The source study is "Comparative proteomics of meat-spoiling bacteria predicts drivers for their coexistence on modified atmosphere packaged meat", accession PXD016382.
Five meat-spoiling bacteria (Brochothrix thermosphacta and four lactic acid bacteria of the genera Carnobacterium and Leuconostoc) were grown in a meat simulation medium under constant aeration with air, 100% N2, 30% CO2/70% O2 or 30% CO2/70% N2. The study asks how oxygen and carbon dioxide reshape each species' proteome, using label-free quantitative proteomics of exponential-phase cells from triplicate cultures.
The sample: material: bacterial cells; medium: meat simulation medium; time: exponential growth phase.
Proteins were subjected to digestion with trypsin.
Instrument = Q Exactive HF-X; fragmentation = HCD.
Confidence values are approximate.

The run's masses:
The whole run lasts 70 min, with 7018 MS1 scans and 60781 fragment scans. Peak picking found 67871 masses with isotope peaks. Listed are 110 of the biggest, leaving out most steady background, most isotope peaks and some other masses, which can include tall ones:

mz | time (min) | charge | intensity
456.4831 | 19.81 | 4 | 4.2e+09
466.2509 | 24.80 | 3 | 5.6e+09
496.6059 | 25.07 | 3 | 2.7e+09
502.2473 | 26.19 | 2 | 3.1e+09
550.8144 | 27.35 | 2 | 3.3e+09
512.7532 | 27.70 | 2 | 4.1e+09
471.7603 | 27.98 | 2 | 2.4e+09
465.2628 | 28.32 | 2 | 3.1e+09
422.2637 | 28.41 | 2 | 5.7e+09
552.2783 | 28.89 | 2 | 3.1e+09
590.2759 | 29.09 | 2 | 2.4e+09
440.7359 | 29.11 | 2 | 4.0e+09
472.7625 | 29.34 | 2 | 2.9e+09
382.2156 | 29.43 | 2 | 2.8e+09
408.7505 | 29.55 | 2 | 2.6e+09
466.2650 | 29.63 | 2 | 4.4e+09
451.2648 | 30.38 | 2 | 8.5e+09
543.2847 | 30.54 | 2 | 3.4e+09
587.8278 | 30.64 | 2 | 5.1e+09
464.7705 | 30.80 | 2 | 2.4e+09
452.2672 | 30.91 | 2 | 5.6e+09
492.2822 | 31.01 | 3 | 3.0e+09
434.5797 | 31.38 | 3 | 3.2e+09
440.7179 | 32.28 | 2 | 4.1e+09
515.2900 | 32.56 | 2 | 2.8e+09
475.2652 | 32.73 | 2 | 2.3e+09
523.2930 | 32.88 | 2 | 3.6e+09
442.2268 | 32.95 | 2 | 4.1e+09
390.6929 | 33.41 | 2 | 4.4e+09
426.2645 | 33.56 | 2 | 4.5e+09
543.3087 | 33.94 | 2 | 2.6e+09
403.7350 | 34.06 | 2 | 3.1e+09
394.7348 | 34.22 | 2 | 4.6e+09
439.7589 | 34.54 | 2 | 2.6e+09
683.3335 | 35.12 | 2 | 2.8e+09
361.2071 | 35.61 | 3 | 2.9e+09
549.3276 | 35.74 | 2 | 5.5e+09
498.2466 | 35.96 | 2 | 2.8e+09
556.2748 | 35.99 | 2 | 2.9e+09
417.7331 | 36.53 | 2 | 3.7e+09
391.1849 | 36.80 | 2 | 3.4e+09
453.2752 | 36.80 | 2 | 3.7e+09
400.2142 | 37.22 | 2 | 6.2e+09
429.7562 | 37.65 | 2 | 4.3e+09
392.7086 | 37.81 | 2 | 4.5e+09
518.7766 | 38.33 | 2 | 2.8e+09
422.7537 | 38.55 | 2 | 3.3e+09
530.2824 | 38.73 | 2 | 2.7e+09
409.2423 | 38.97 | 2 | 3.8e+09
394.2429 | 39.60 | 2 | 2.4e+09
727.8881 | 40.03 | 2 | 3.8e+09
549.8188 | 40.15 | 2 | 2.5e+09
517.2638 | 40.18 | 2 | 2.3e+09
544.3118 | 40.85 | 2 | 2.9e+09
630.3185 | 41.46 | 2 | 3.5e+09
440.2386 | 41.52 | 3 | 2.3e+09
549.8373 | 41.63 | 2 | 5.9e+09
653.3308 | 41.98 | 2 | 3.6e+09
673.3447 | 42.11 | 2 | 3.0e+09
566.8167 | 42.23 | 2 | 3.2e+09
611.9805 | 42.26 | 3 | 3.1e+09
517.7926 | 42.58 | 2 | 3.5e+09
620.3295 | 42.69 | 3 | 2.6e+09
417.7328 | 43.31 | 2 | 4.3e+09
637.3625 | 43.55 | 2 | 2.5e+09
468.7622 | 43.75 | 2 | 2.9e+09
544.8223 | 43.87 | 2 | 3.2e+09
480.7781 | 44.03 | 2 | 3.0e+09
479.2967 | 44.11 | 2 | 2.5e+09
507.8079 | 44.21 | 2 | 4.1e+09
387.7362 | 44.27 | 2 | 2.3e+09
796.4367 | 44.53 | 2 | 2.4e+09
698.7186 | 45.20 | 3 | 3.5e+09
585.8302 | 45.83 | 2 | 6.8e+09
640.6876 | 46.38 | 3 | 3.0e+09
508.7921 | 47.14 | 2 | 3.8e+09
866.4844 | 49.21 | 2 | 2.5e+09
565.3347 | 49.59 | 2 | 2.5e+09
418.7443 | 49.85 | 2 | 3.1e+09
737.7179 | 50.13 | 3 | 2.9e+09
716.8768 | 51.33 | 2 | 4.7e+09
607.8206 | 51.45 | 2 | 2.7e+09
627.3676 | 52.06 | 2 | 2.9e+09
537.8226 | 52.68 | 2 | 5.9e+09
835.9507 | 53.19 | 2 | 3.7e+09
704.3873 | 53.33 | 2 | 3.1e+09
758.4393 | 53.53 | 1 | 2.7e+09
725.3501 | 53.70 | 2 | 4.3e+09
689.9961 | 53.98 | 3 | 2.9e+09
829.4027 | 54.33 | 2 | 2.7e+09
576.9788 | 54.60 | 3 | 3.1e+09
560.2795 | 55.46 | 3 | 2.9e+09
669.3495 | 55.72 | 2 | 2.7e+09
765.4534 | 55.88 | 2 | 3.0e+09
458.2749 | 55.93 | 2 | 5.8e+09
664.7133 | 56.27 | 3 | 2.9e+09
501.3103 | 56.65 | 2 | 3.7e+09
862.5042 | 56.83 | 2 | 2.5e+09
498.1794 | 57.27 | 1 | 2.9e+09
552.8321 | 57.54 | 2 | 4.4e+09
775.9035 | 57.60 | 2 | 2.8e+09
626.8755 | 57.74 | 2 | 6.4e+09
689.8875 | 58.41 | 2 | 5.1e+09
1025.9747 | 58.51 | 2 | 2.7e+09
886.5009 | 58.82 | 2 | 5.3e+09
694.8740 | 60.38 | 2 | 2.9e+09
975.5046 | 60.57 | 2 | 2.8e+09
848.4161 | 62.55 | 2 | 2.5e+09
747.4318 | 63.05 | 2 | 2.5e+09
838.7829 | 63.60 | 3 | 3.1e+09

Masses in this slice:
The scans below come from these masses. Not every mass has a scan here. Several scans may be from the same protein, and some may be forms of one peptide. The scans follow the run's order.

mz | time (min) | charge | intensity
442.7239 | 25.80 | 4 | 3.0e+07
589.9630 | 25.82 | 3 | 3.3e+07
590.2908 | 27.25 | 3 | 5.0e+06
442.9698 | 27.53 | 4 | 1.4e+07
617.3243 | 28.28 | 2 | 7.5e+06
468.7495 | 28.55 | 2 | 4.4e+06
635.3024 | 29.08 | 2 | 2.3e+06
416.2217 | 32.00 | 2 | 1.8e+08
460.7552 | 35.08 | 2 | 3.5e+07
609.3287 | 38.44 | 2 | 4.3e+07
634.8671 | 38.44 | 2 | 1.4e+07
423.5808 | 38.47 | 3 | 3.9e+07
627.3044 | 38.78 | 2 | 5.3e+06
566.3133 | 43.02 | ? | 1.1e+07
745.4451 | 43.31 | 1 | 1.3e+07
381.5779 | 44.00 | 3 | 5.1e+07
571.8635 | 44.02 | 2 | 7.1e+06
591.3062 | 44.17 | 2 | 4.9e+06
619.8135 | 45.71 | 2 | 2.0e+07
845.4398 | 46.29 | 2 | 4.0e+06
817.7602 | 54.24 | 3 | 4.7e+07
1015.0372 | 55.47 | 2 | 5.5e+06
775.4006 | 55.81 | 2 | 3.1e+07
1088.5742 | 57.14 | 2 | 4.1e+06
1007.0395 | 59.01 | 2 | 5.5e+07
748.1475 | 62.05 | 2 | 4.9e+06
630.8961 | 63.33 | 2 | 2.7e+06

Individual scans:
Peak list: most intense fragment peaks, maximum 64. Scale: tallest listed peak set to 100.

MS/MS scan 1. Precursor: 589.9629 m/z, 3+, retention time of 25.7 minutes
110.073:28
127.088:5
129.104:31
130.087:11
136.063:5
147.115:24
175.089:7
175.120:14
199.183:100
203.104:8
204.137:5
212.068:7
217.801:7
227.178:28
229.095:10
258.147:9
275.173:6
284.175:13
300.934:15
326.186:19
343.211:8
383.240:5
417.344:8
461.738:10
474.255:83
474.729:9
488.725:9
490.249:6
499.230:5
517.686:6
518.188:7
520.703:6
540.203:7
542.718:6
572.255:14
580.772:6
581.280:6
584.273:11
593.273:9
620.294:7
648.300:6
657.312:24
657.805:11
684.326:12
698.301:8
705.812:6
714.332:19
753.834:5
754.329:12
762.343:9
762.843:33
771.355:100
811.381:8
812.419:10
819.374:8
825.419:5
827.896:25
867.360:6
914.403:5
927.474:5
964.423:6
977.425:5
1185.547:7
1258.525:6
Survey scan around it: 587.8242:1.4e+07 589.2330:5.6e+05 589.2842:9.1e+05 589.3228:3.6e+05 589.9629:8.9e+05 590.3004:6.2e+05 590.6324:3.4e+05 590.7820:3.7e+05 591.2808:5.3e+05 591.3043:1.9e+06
Peptide call: LLNNGAEEDKGDEVHK, probability 0.99
Source protein: Phosphate acyltransferase (plsX, A0AB35FZZ6)
Explained peaks: 110.073 immonium H, 129.104 y1-H2O, 130.087 y1-NH3, 147.115 y1, 199.183 a2, 227.178 b2, 229.095 int NN, 284.175 y2, 383.240 y3, 584.273 precursor-NH3(3+), 593.273 y10(2+), 620.294 b12-NH3(2+), 648.300 y12-H2O(2+), 657.312 y12(2+), 684.326 y6, 705.812 y13-NH3(2+), 714.332 y13(2+), 762.343 y14-H2O(2+), 762.843 y14-NH3(2+), 771.355 y14(2+), 811.381 b15(2+), 812.419 y7, 819.374 y15-NH3(2+), 827.896 y15(2+), 927.474 y8, 1185.547 y10

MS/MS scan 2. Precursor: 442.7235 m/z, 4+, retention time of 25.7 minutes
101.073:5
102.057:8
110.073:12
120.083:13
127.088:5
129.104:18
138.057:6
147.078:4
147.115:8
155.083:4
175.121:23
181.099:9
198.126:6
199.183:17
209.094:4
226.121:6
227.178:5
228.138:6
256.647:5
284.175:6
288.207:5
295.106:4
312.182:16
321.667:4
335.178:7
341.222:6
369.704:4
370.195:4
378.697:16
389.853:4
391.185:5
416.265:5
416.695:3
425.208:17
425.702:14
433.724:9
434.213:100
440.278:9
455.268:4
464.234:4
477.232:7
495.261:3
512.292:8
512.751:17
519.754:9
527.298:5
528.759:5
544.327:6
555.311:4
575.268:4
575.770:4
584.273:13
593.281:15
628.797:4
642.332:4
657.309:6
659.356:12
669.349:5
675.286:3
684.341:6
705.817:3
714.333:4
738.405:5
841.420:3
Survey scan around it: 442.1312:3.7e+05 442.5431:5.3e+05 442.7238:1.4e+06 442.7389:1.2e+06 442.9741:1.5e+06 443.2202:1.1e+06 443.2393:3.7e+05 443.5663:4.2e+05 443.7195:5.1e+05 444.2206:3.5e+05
The same neutral mass as scan 1, at another charge and at about the same time. The peaks in common include that scan's b2, y1, y2, y6, y10(2+), y12(2+) and y13(2+).
Peptide call: LLNNGAEEDKGDEVHK, probability 0.99
Source protein: Phosphate acyltransferase (plsX, A0AB35FZZ6)
Explained peaks: 102.057 immonium E, 110.073 immonium H, 129.104 y1-H2O, 147.115 y1, 199.183 a2, 227.178 b2, 256.647 y4(2+), 284.175 y2, 341.222 b3, 455.268 b4, 464.234 y8(2+), 495.261 b5-NH3, 512.292 b5, 519.754 y9-H2O(2+), 528.759 y9(2+), 584.273 y10-H2O(2+), 593.281 y10(2+), 628.797 b12(2+), 657.309 y12(2+), 684.341 y6, 705.817 y13-NH3(2+), 714.333 y13(2+), 841.420 b8

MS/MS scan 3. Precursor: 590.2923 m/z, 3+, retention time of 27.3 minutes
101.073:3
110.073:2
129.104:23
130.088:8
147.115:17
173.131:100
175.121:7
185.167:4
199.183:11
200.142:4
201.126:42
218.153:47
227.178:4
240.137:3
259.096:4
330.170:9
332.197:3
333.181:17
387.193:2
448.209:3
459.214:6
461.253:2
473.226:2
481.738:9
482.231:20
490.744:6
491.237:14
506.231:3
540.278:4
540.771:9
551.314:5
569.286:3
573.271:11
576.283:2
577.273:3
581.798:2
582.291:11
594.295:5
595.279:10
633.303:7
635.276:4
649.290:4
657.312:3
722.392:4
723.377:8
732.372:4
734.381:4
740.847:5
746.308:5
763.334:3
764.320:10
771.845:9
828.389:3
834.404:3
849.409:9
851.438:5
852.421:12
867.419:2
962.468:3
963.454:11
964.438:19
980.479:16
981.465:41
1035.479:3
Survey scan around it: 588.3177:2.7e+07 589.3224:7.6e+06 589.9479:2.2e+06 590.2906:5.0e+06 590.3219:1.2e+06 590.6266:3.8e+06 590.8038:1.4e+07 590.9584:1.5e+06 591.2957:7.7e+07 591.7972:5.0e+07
Peptide call: LLNN[Deamidated]GAEEDKGDEVHK, probability 0.45; LLN[Deamidated]NGAEEDKGDEVHK, probability 0.05
The site of the modification is ambiguous.
Source protein: Phosphate acyltransferase (plsX, A0AB35FZZ6), if the peptide is right
Explained peaks (best match): 110.073 immonium H, 129.104 y1-H2O, 130.088 y1-NH3, 147.115 y1, 199.183 a2, 227.178 b2, 657.312 y12(2+), 763.334 y14-NH3(2+), 771.845 y14(2+), 828.389 y15(2+)

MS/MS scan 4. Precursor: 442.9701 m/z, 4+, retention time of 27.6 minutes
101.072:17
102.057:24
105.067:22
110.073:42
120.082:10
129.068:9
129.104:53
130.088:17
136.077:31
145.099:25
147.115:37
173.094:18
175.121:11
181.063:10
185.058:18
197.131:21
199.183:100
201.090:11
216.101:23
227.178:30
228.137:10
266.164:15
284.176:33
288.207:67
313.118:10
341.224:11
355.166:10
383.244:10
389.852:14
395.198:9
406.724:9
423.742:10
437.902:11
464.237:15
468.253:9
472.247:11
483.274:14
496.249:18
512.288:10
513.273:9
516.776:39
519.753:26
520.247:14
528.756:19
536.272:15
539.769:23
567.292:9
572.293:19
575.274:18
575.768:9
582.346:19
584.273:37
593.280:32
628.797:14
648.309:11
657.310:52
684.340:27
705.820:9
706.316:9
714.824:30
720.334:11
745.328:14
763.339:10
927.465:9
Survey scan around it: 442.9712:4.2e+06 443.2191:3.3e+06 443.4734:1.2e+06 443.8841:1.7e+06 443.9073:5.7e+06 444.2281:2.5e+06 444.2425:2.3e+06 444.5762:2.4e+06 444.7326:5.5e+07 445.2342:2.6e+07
Compared with scan 1, this peptide measures about 0.98 Da heavier. Shared peaks include scan 1's b2, y1, y2, y3, y6, y8, y10(2+) and y12(2+). Moved by the same mass, divided by the ion's charge: that scan's y13(2+) to 714.824.
Peptide call: LLNN[Deamidated]GAEEDKGDEVHK, probability 0.95
Source protein: Phosphate acyltransferase (plsX, A0AB35FZZ6)
Explained peaks: 101.072 int GA-CO, 102.057 immonium E, 110.073 immonium H, 129.068 int GA, 129.104 y1-H2O, 130.088 y1-NH3, 147.115 y1, 173.094 int AE-CO, 199.183 a2, 201.090 int AE, 227.178 b2, 228.137 int LN, 266.164 y2-H2O, 284.176 y2, 341.224 b3, 383.244 y3, 406.724 y7(2+), 464.237 y8(2+), 496.249 b5-NH3, 512.288 y4, 513.273 b5, 519.753 y9-H2O(2+), 520.247 y9-NH3(2+), 528.756 y9(2+), 584.273 y10-H2O(2+), 593.280 y10(2+), 628.797 y11(2+), 648.309 y12-H2O(2+), 657.310 y12(2+), 684.340 y6, 705.820 y13-H2O(2+), 706.316 y13-NH3(2+), 714.824 y13(2+), 763.339 y14-NH3(2+), 927.465 y8

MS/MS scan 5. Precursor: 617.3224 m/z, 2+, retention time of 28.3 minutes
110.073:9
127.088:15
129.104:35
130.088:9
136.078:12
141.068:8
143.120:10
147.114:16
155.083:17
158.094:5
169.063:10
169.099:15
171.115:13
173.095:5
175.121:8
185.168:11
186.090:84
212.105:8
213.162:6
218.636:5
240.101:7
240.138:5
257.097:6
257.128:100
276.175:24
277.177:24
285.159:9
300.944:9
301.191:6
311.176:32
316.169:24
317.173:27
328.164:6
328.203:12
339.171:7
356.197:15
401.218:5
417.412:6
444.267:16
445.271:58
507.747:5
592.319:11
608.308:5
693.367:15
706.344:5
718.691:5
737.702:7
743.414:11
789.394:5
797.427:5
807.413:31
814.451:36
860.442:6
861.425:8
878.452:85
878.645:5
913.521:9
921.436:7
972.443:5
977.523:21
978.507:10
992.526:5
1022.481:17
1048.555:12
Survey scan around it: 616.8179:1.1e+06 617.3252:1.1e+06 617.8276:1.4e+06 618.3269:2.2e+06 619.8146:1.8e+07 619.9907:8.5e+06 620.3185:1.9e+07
Peptide call: ANAVANTM[Oxidation]GQIK, probability 0.99
Source protein: Phosphate acyltransferase (plsX, A0AB35FZZ6)
Explained peaks: 129.104 y1-H2O, 130.088 y1-NH3, 143.120 int AV-CO, 147.114 y1, 158.094 a2, 169.063 b2-NH3, 171.115 int AV, 186.090 b2, 240.101 b3-NH3, 257.128 b3, 285.159 int NAV, 328.203 a4, 339.171 b4-NH3, 356.197 b4, 592.319 y5, 693.367 y6, 743.414 y7-CH4SO, 789.394 y7-H2O, 807.413 y7, 814.451 y8-CH4SO, 860.442 y8-H2O, 861.425 y8-NH3, 878.452 y8, 913.521 y9-CH4SO, 977.523 y9, 1048.555 y10

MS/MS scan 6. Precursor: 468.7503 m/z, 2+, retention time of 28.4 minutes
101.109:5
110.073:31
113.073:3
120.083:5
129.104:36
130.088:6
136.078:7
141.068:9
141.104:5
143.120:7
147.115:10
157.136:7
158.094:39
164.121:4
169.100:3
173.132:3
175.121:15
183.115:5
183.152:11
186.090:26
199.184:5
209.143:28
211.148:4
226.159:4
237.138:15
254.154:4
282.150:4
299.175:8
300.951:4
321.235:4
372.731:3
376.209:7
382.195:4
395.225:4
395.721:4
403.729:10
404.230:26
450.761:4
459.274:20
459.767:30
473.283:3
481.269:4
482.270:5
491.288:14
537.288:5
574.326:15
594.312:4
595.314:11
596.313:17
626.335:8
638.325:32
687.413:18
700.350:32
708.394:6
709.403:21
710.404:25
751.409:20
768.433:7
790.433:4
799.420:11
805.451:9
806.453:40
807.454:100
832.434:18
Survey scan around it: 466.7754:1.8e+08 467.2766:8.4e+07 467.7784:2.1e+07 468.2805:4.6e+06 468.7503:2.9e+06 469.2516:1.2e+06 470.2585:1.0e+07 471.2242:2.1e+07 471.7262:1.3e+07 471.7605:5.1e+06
Peptide call: NAIM[Oxidation]SSGIK, probability 0.99
Source protein: Phosphate acyltransferase (plsX, A0AB35FZZ6)
Explained peaks: 101.109 immonium K, 129.104 y1-H2O, 130.088 y1-NH3, 147.115 y1, 158.094 a2, 186.090 b2, 282.150 b3-NH3, 299.175 b3, 376.209 y7(2+), 491.288 y5, 574.326 y6-CH4SO, 638.325 y6, 687.413 y7-CH4SO, 751.409 y7

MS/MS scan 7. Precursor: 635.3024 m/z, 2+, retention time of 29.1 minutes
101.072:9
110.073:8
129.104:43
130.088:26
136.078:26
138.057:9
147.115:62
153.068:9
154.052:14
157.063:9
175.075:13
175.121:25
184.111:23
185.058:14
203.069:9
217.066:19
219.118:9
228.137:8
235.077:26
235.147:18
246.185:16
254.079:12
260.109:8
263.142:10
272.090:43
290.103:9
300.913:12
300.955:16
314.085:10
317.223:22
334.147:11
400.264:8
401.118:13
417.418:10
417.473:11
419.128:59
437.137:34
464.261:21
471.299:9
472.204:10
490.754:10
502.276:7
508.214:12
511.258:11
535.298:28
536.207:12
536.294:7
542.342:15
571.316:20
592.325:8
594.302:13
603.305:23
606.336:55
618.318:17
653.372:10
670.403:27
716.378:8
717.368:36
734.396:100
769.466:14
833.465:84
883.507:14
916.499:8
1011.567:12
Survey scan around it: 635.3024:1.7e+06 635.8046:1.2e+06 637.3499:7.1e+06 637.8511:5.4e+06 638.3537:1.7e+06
Peptide call: DSSM[Oxidation]VQAAM[Oxidation]AVK, probability 0.99
Source protein: Phosphate acyltransferase (plsX, A0AB35FZZ6)
Explained peaks: 101.072 immonium Q, 129.104 y1-H2O, 130.088 y1-NH3, 147.115 y1, 175.075 a2, 185.058 b2-H2O, 203.069 b2, 217.066 int SM[Oxidation]-H2O, 228.137 int VQ, 235.077 int SM[Oxidation], 246.185 y2, 272.090 b3-H2O, 290.103 b3, 317.223 y3, 334.147 int SM[Oxidation]V, 400.264 y4-CH4SO, 419.128 b4-H2O, 437.137 b4, 464.261 y4, 471.299 y5-CH4SO, 490.754 y9(2+), 508.214 a5, 535.298 y5, 536.207 b5, 603.305 precursor-CH4SO(2+), 606.336 y6, 717.368 y7-NH3, 734.396 y7, 769.466 y8-CH4SO, 833.465 y8, 916.499 y9-CH4SO

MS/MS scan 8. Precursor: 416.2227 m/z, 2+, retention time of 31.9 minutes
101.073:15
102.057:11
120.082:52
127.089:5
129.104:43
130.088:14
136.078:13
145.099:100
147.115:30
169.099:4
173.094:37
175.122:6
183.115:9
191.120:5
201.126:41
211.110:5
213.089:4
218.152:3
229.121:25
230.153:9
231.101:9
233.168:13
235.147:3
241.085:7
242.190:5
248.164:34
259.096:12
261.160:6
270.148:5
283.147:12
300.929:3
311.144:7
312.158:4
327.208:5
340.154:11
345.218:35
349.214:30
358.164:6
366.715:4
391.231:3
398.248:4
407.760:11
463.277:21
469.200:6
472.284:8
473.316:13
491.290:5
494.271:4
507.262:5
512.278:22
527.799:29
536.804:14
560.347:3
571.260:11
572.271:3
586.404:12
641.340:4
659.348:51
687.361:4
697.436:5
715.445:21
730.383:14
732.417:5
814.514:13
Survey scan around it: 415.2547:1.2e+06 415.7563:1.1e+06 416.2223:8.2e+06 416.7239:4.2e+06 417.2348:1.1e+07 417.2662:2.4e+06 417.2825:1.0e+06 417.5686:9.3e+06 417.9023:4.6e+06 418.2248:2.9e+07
Peptide call: TAHMLMK, probability 0.50
Source protein: Phosphate acyltransferase (plsX, A0AB35FZZ6), if the peptide is right
Explained peaks: 129.104 y1-H2O, 130.088 y1-NH3, 145.099 a2, 147.115 y1, 173.094 b2, 659.348 y5, 730.383 y6

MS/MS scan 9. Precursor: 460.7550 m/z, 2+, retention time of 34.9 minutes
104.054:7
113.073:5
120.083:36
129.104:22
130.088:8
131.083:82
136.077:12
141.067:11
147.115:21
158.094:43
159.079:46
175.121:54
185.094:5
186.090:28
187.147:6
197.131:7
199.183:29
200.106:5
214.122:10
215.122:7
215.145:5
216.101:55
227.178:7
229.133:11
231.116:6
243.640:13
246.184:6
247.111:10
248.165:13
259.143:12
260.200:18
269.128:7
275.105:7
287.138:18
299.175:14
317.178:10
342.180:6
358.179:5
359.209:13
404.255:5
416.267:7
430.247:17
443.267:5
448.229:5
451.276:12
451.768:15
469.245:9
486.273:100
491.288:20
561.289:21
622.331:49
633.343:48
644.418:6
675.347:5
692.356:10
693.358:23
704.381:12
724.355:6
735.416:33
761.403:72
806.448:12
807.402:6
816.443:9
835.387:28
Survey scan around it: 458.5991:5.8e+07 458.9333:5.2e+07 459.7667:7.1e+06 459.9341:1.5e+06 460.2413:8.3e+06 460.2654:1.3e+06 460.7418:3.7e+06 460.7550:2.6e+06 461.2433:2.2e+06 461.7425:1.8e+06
Compared with scan 6, the neutral mass is about 15.99 Da lighter. Recurring here: scan 6's b2, b3, y1 and y5. Shifted by that mass: that scan's y6 to 622.331, y7 to 735.416.
Peptide call: NAIMSSGIK, probability 0.99
Source protein: Phosphate acyltransferase (plsX, A0AB35FZZ6)
Explained peaks: 104.054 immonium M, 129.104 y1-H2O, 130.088 y1-NH3, 147.115 y1, 158.094 a2, 186.090 b2, 260.200 y2, 299.175 b3, 359.209 y7-H2O(2+), 404.255 y4, 491.288 y5, 622.331 y6, 735.416 y7, 806.448 y8
Likely also present: SAGAFPVDR/2 at m/z 460.24, with 159.079 b2, 175.121 y1, 216.101 b3, 287.138 b4, 486.273 y4, 633.343 y5, 704.381 y6, 761.403 y7

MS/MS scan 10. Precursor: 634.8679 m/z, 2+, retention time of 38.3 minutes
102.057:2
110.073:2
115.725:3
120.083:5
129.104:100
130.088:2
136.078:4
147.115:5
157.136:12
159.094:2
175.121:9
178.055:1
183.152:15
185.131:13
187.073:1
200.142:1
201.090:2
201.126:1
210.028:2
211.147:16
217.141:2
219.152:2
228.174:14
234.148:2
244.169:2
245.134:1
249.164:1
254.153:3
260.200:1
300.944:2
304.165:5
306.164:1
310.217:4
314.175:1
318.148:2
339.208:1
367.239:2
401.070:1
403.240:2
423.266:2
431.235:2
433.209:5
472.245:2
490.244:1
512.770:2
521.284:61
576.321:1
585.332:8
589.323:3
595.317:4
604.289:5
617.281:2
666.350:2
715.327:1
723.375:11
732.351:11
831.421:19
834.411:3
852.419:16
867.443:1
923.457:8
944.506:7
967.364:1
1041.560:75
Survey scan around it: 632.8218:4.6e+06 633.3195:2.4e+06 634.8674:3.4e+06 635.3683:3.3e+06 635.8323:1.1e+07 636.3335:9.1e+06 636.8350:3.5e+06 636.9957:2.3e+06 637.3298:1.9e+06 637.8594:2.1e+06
Peptide call: VKPLVQNWER, probability 0.99
Source protein: Phosphate acyltransferase (plsX, A0AB35FZZ6)
Explained peaks: 102.057 immonium E, 159.094 immonium W, 175.121 y1, 211.147 b2-NH3, 228.174 b2, 304.165 y2, 310.217 int PLV, 490.244 y3, 512.770 y8-NH3(2+), 521.284 y8(2+), 576.321 y9-H2O(2+), 585.332 y9(2+), 604.289 y4, 715.327 y5-NH3, 732.351 y5, 831.421 y6, 944.506 y7, 1041.560 y8

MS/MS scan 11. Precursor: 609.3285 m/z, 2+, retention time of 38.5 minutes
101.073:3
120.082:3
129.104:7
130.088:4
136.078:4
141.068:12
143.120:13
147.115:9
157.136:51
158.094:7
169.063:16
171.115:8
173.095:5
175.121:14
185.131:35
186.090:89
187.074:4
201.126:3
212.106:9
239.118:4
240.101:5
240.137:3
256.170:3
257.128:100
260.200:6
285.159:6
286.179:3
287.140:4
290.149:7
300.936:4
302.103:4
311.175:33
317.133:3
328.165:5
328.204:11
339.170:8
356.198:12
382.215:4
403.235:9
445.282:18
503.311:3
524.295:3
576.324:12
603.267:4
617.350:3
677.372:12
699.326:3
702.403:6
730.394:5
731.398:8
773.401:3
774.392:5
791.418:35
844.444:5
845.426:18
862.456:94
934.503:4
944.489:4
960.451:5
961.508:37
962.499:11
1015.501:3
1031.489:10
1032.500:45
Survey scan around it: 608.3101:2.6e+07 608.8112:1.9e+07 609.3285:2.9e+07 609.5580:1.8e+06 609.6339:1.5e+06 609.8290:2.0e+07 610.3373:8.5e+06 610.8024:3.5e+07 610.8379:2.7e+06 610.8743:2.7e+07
Against scan 5, this peptide measures about 15.99 Da lighter. The peaks in common include that scan's b2, b3, b4 and y1. Moved by the same mass: that scan's y5 to 576.324, y6 to 677.372, y7 to 791.418, y8 to 862.456.
Peptide call: ANAVANTMGQIK, probability 0.99
Source protein: Phosphate acyltransferase (plsX, A0AB35FZZ6)
Explained peaks: 101.073 immonium Q, 129.104 y1-H2O, 130.088 y1-NH3, 143.120 int AV-CO, 147.115 y1, 158.094 a2, 169.063 b2-NH3, 171.115 int AV, 186.090 b2, 239.118 b3-H2O, 240.101 b3-NH3, 257.128 b3, 260.200 y2, 285.159 int NAV, 287.140 int ANT, 317.133 int MGQ, 328.204 a4, 339.170 b4-NH3, 356.198 b4, 445.282 y4, 576.324 y5, 677.372 y6, 773.401 y7-H2O, 774.392 y7-NH3, 791.418 y7, 844.444 y8-H2O, 845.426 y8-NH3, 862.456 y8
Likely also present: ALADDNNVLDR/2 at m/z 608.31, with 175.121 y1, 185.131 b2, 256.170 b3, 290.149 y2, 403.235 y3, 730.394 y6, 960.451 y8, 1031.489 y9

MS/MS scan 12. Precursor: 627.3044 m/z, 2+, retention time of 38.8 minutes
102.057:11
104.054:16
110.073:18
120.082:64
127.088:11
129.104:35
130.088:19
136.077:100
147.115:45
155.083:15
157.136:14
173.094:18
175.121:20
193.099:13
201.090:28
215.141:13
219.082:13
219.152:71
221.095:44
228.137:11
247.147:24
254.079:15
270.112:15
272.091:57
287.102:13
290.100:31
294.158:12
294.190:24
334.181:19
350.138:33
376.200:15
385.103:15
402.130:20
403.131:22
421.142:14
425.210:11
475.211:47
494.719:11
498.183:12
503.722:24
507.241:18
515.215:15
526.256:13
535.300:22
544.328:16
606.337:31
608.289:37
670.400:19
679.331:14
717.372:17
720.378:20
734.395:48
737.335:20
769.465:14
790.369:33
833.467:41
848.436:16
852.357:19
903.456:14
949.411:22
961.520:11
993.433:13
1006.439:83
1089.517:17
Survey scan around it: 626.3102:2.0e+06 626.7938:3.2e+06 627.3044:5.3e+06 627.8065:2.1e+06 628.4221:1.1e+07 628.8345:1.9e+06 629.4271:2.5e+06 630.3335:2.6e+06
Compared with scan 7, this peptide measures about 16.00 Da lighter. Recurring here: scan 7's b3, y1, y5, y6, y7 and y8. Moved by the same mass: scan 7's b4 to 421.142.
Peptide call: DSSMVQAAM[Oxidation]AVK, probability 0.99
Source protein: Phosphate acyltransferase (plsX, A0AB35FZZ6)
Explained peaks: 104.054 immonium M, 129.104 y1-H2O, 130.088 y1-NH3, 147.115 y1, 272.091 b3-H2O, 290.100 b3, 403.131 b4-H2O, 421.142 b4, 535.300 y5, 606.337 y6, 670.400 y7-CH4SO, 717.372 y7-NH3, 734.395 y7, 769.465 y8-CH4SO, 833.467 y8
Likely also present: VFGPDETMSNR/2 at m/z 626.79, with 175.121 y1, 247.147 b2, 376.200 y3, 507.241 y4, 608.289 y5, 737.335 y6, 852.357 y7, 949.411 y8, 1006.439 y9

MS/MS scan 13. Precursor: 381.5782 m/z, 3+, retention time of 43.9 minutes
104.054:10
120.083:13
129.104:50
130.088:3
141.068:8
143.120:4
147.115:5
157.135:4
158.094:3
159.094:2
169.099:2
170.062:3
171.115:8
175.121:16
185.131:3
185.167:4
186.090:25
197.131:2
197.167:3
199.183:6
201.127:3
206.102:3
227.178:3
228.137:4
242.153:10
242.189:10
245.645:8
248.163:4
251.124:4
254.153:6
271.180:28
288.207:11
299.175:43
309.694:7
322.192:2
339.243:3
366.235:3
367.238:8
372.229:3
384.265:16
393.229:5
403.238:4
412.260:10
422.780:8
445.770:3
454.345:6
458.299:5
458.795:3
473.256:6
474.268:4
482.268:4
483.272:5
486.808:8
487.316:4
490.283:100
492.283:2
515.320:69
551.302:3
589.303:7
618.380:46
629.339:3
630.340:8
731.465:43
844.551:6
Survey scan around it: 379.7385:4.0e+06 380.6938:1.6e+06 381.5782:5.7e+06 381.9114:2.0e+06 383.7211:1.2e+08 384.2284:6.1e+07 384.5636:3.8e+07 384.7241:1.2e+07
Peptide call: IGGALLKPAFR, probability 0.99
Source protein: Phosphate acyltransferase (plsX, A0AB35FZZ6)
Explained peaks: 120.083 immonium F, 143.120 a2, 157.135 int AL-CO, 158.094 y1-NH3, 169.099 int PA, 171.115 b2, 175.121 y1, 185.131 int AL, 186.090 int GGA, 199.183 int LL-CO, 227.178 int LL, 228.137 b3, 242.153 int GAL, 242.189 int LK, 245.645 y4(2+), 271.180 a4, 299.175 b4, 309.694 y5(2+), 322.192 y2, 339.243 int LKP, 366.235 y6(2+), 367.238 b8-NH3(2+), 384.265 a5, 393.229 y3, 412.260 b5, 422.780 y7(2+), 458.299 y8(2+), 473.256 y4-NH3, 486.808 y9(2+), 490.283 y4, 515.320 y10(2+), 618.380 y5, 731.465 y6, 844.551 y7

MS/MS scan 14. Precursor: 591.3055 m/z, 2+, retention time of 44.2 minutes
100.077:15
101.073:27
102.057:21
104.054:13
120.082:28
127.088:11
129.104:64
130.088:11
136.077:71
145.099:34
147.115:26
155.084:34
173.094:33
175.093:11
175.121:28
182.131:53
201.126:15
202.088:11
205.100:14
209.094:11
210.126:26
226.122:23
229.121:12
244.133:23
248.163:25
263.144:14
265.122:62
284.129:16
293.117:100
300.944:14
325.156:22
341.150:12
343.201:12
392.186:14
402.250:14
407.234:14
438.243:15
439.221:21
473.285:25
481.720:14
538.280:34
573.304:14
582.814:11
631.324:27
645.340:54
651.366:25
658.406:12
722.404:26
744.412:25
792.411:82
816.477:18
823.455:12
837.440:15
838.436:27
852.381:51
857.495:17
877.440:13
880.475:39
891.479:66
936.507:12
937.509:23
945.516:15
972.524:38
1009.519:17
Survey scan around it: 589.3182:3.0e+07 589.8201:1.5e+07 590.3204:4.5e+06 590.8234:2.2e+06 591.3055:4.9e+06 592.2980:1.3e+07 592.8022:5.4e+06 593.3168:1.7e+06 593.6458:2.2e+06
Peptide call: ATEGTALMM[Oxidation]LK, probability 0.90; ATEGTALM[Oxidation]MLK, probability 0.10
The site of the modification is ambiguous.
Source protein: Phosphate acyltransferase (plsX, A0AB35FZZ6)
Explained peaks (best match): 102.057 immonium E, 104.054 immonium M, 129.104 y1-H2O, 130.088 y1-NH3, 145.099 a2, 147.115 y1, 155.084 b2-H2O, 173.094 b2, 284.129 b3-H2O, 341.150 b4-H2O, 343.201 int GTAL, 407.234 y3, 538.280 y4, 651.366 y5, 658.406 y6-CH4SO, 722.404 y6, 816.477 y8-CH4SO, 823.455 y7, 880.475 y8, 945.516 y9-CH4SO, 1009.519 y9

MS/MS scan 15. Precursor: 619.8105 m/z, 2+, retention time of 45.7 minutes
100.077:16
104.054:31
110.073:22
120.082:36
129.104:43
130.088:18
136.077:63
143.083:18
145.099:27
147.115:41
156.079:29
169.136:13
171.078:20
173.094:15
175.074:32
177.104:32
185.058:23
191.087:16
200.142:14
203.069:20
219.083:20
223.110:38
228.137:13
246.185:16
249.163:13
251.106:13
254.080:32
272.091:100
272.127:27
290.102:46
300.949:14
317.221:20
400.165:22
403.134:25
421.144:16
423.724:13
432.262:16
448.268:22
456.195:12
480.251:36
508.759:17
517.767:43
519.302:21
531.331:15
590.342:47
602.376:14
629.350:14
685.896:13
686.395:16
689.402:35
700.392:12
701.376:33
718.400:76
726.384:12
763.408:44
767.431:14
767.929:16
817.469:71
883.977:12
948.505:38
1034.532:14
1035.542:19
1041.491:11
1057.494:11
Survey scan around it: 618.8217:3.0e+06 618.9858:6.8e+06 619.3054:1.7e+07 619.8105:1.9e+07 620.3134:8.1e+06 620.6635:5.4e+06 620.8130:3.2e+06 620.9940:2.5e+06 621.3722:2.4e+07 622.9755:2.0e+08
Peptide call: DSSMVQAAMAVK via the M+1 peak, probability 0.99
Source protein: Phosphate acyltransferase (plsX, A0AB35FZZ6)
Explained peaks: 104.054 immonium M, 129.104 y1-H2O, 130.088 y1-NH3, 143.083 int AA, 147.115 y1, 175.074 a2, 185.058 b2-H2O, 191.087 int SM-CO, 200.142 int VQ-CO, 203.069 b2, 219.083 int SM, 228.137 int VQ, 246.185 y2, 272.091 b3-H2O, 290.102 b3, 317.221 y3, 403.134 b4-H2O, 421.144 b4, 448.268 y4, 519.302 y5, 590.342 y6, 701.376 y7-NH3, 718.400 y7, 817.469 y8, 948.505 y9, 1035.542 y10

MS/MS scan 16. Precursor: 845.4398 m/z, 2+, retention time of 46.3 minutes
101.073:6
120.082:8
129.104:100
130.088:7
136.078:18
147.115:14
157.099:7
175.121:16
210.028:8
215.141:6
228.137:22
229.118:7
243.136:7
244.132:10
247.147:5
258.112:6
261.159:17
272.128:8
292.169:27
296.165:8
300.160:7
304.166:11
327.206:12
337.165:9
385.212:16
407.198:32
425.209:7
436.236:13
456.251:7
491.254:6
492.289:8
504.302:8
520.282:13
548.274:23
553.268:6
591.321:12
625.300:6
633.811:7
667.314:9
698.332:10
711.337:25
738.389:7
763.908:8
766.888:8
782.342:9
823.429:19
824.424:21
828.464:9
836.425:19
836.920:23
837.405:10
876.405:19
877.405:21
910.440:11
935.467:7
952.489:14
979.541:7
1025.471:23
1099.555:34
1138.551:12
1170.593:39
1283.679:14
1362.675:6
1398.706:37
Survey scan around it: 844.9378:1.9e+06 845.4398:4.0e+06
Peptide call: YKDIAFQLYGTENK, probability 0.99
Source protein: Phosphate acyltransferase (plsX, A0AB35FZZ6)
Explained peaks: 101.073 immonium Q, 120.082 immonium F, 129.104 y1-H2O, 130.088 y1-NH3, 136.078 immonium Y, 147.115 y1, 244.132 y2-NH3, 261.159 y2, 292.169 b2, 300.160 int DIA, 407.198 b3, 491.254 y4, 492.289 a4, 520.282 b4, 548.274 y5, 591.321 b5, 711.337 y6, 738.389 b6, 763.908 y13(2+), 824.424 y7, 836.425 precursor-H2O(2+), 836.920 precursor-NH3(2+), 935.467 y8-NH3, 952.489 y8, 979.541 b8, 1099.555 y9, 1170.593 y10, 1283.679 y11, 1398.706 y12

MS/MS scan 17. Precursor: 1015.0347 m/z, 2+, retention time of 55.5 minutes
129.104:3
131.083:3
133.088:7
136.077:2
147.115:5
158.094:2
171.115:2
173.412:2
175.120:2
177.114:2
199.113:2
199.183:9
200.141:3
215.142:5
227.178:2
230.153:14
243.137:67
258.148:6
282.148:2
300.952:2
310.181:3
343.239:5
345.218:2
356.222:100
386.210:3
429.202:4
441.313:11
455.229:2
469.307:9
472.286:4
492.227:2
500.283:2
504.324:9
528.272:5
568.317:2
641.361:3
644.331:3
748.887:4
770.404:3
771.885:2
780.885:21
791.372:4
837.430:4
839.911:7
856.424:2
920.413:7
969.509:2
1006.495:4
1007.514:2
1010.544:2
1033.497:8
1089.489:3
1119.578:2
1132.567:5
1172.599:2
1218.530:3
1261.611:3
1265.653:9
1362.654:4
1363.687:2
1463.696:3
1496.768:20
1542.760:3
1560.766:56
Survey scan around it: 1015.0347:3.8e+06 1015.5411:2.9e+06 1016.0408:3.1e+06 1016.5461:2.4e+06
Peptide call: IELIPTTEVIEM[Oxidation]GDEPVK, probability 0.99
Source protein: Phosphate acyltransferase (plsX, A0AB35FZZ6)
Explained peaks: 129.104 y1-H2O, 147.115 y1, 199.183 int LI-CO, 215.142 a2, 227.178 int LI, 243.137 b2, 343.239 y3, 356.222 b3, 429.202 int PTTE, 441.313 a4, 469.307 b4, 472.286 y4, 528.272 int PTTEV, 641.361 int PTTEVI, 644.331 y6, 748.887 y14-CH4SO(2+), 771.885 y14-H2O(2+), 780.885 y14(2+), 791.372 y7, 837.430 y15(2+), 920.413 y8, 1033.497 y9, 1132.567 y10, 1261.611 y11, 1362.654 y12, 1463.696 y13, 1496.768 y14-CH4SO, 1542.760 y14-H2O, 1560.766 y14

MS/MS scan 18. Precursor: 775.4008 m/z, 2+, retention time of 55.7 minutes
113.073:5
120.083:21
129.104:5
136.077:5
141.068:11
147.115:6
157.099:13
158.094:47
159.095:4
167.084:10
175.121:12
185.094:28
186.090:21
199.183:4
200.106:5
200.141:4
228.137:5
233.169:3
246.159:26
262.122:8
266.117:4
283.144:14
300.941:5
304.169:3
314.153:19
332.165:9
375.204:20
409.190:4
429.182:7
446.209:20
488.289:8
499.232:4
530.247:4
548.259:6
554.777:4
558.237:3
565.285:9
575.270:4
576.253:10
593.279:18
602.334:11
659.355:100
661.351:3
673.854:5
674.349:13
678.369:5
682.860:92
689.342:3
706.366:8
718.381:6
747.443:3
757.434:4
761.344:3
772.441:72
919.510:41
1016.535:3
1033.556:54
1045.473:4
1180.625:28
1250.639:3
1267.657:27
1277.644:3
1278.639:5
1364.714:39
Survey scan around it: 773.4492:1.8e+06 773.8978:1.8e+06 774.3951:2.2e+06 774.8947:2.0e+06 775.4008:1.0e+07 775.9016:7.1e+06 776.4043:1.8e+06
Peptide call: NAPSFNFIGNIEAR, probability 0.99
Source protein: Phosphate acyltransferase (plsX, A0AB35FZZ6)
Explained peaks: 120.083 immonium F, 157.099 int PS-CO, 158.094 a2, 167.084 int PS-H2O, 175.121 y1, 185.094 int PS, 186.090 b2, 200.141 int NI-CO, 228.137 int NI, 246.159 y2, 262.122 int FN, 266.117 b3-NH3, 283.144 b3, 314.153 int PSF-H2O, 332.165 int PSF, 375.204 y3, 409.190 int FNF, 446.209 int PSFN, 488.289 y4, 499.232 b5-H2O, 593.279 int PSFNF, 602.334 y5, 659.355 y6, 673.854 y12-H2O(2+), 674.349 y12-NH3(2+), 682.860 y12(2+), 706.366 int PSFNFI, 718.381 y13(2+), 772.441 y7, 919.510 y8, 1016.535 y9-NH3, 1033.556 y9, 1180.625 y10, 1250.639 y11-NH3, 1267.657 y11, 1364.714 y12

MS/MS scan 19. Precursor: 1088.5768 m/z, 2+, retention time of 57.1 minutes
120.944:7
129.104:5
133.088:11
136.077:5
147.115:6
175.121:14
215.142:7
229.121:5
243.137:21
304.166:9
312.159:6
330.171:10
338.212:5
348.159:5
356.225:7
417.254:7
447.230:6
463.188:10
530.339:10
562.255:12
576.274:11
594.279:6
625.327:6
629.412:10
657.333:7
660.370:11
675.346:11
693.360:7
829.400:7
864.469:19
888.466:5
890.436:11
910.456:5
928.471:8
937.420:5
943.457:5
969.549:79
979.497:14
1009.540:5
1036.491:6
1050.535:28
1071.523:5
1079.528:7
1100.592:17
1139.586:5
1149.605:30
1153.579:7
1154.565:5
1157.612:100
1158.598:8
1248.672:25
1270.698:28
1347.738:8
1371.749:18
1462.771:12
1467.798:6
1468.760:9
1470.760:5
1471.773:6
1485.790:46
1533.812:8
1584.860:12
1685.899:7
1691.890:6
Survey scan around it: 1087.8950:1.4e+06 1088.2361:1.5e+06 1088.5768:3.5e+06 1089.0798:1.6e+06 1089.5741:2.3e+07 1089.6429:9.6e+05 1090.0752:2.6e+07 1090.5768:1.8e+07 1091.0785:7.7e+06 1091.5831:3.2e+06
Peptide call: ELLEGTADVVVADGFSGNAALK, probability 0.99
Source protein: Phosphate acyltransferase (plsX, A0AB35FZZ6)
Explained peaks: 129.104 y1-H2O, 147.115 y1, 215.142 a2, 243.137 b2, 338.212 b3-H2O, 356.225 b3, 625.327 b6-H2O, 660.370 y7, 829.400 b8, 864.469 y9, 910.456 b9-H2O, 928.471 b9, 979.497 y10, 1009.540 b10-H2O, 1050.535 y11, 1149.605 y12, 1248.672 y13, 1347.738 y14, 1462.771 y15, 1533.812 y16, 1691.890 y18

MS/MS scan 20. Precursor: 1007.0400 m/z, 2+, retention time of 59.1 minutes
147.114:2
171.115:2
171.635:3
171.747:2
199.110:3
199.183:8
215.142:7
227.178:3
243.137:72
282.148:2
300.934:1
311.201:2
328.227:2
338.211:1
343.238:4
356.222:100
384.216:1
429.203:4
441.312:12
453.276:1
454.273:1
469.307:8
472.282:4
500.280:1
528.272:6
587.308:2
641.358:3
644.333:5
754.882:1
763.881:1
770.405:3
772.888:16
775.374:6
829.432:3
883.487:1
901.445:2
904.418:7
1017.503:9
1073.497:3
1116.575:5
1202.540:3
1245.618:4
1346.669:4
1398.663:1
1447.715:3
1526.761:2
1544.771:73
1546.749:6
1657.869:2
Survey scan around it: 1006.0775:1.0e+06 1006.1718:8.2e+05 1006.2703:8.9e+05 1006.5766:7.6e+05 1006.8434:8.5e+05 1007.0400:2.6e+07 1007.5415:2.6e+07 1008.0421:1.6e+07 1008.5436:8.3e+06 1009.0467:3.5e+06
Against scan 17, this peptide measures about 15.99 Da lighter. The peaks in common include that scan's b2, b3, b4, y1, y3, y4 and y6. Moved by the same mass: that scan's y7 to 775.374, y8 to 904.418, y9 to 1017.503, y10 to 1116.575, y11 to 1245.618.
Peptide call: IELIPTTEVIEMGDEPVK, probability 0.99
Source protein: Phosphate acyltransferase (plsX, A0AB35FZZ6)
Explained peaks: 147.114 y1, 171.115 int PT-CO, 199.110 int PT, 199.183 int LI-CO, 215.142 a2, 227.178 int LI, 243.137 b2, 328.227 a3, 338.211 b3-H2O, 343.238 y3, 356.222 b3, 429.203 int PTTE, 441.312 a4, 453.276 int ELIP, 454.273 y4-H2O, 469.307 b4, 472.282 y4, 528.272 int PTTEV, 587.308 y5, 641.358 int PTTEVI, 644.333 y6, 763.881 y14-H2O(2+), 772.888 y14(2+), 775.374 y7, 829.432 y15(2+), 904.418 y8, 1017.503 y9, 1116.575 y10, 1245.618 y11, 1346.669 y12, 1447.715 y13, 1526.761 y14-H2O, 1544.771 y14, 1657.869 y15

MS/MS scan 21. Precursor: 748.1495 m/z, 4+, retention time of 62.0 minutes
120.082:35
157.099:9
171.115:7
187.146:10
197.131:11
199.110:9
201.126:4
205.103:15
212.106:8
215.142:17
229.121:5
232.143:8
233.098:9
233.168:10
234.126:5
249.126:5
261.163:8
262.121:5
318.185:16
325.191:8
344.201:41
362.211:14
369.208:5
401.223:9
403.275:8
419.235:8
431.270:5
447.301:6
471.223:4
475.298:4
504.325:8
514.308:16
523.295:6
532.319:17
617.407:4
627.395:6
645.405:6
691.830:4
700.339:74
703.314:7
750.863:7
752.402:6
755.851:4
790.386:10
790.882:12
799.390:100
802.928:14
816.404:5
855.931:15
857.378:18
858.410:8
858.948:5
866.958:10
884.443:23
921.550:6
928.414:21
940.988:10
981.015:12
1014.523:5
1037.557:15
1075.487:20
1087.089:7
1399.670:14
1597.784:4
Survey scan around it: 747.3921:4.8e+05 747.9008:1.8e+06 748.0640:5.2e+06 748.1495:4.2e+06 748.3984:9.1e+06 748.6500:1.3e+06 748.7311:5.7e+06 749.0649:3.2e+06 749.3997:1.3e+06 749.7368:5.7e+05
Peptide call: TMIDNQLVLDIQTYITAHKEELQSGK via the M+1 peak, probability 0.90
Source protein: Phosphate acyltransferase (plsX, A0AB35FZZ6)
Explained peaks: 205.103 a2, 233.098 b2, 318.185 a3, 401.223 y4-H2O, 419.235 y4, 514.308 y5-H2O, 532.319 y5, 703.314 b6, 752.402 y13(2+), 802.928 y14(2+), 816.404 b7, 866.958 y15(2+), 981.015 y17(2+), 1037.557 y18(2+), 1087.089 y19(2+)

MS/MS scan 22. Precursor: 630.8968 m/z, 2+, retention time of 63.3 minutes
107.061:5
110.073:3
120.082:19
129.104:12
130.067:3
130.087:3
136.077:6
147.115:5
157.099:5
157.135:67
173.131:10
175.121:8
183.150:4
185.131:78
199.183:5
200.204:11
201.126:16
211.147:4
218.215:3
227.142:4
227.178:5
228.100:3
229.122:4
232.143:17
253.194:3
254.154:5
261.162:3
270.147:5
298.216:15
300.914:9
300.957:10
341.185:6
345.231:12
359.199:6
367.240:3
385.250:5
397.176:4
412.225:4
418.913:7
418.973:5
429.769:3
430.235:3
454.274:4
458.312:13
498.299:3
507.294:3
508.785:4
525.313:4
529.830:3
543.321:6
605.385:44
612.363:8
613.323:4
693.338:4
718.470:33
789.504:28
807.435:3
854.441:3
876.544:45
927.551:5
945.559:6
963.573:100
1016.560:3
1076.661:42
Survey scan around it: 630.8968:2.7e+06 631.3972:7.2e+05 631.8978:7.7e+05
Peptide call: ALLSSAIFLIGR, probability 0.99
Source protein: Phosphate acyltransferase (plsX, A0AB35FZZ6)
Explained peaks: 120.082 immonium F, 157.135 a2, 173.131 int LS-CO, 175.121 y1, 185.131 b2, 199.183 int LL-CO, 201.126 int LS, 227.178 int LL, 232.143 y2, 261.162 int IF, 298.216 b3, 345.231 y3, 359.199 int LSSA, 367.240 b4-H2O, 385.250 b4, 429.769 y8-H2O(2+), 454.274 b5-H2O, 458.312 y4, 525.313 b6-H2O, 529.830 y10-H2O(2+), 543.321 b6, 605.385 y5, 718.470 y6, 789.504 y7, 876.544 y8, 945.559 y9-H2O, 963.573 y9, 1076.661 y10

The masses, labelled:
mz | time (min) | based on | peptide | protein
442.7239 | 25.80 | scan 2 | LLNNGAEEDKGDEVHK | plsX
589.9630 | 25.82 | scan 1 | LLNNGAEEDKGDEVHK | plsX
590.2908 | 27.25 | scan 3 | LLNN[Deamidated]GAEEDKGDEVHK (only a guess) | plsX, if the peptide is right
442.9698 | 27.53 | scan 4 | LLNN[Deamidated]GAEEDKGDEVHK | plsX
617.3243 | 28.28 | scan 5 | ANAVANTM[Oxidation]GQIK | plsX
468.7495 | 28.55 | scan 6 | NAIM[Oxidation]SSGIK | plsX
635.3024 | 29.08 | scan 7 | DSSM[Oxidation]VQAAM[Oxidation]AVK | plsX
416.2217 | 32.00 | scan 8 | TAHMLMK (uncertain) | plsX, if the peptide is right
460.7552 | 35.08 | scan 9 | NAIMSSGIK | plsX
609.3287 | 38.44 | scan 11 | ANAVANTMGQIK | plsX
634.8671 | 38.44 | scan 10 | VKPLVQNWER | plsX
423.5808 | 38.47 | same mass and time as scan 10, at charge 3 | VKPLVQNWER | plsX
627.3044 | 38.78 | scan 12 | DSSMVQAAM[Oxidation]AVK | plsX
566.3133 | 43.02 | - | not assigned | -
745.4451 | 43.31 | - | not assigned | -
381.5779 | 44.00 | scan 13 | IGGALLKPAFR | plsX
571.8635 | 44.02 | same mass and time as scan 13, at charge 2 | IGGALLKPAFR | plsX
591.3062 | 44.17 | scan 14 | ATEGTALMM[Oxidation]LK (site uncertain) | plsX
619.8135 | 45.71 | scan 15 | DSSMVQAAMAVK via the M+1 peak | plsX
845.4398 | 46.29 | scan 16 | YKDIAFQLYGTENK | plsX
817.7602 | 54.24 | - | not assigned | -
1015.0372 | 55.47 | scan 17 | IELIPTTEVIEM[Oxidation]GDEPVK | plsX
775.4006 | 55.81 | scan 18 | NAPSFNFIGNIEAR | plsX
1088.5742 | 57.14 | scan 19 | ELLEGTADVVVADGFSGNAALK | plsX
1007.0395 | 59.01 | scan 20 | IELIPTTEVIEMGDEPVK | plsX
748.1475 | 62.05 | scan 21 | TMIDNQLVLDIQTYITAHKEELQSGK via the M+1 peak | plsX
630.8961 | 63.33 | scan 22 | ALLSSAIFLIGR | plsX

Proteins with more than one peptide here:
- Scans 1, 2, 4, 5, 6, 7, 9, 10, 11, 12, 13, 14, 15, 16, 17, 18, 19, 20, 21 and 22: 13 peptides of Phosphate acyltransferase (plsX, A0AB35FZZ6). These scans cover residues 28-69, 76-87, 102-113, 176-191, 199-245, 249-257, 260-270 and 302-339 of its 348 residues. Scans 3 and 8 may belong here too.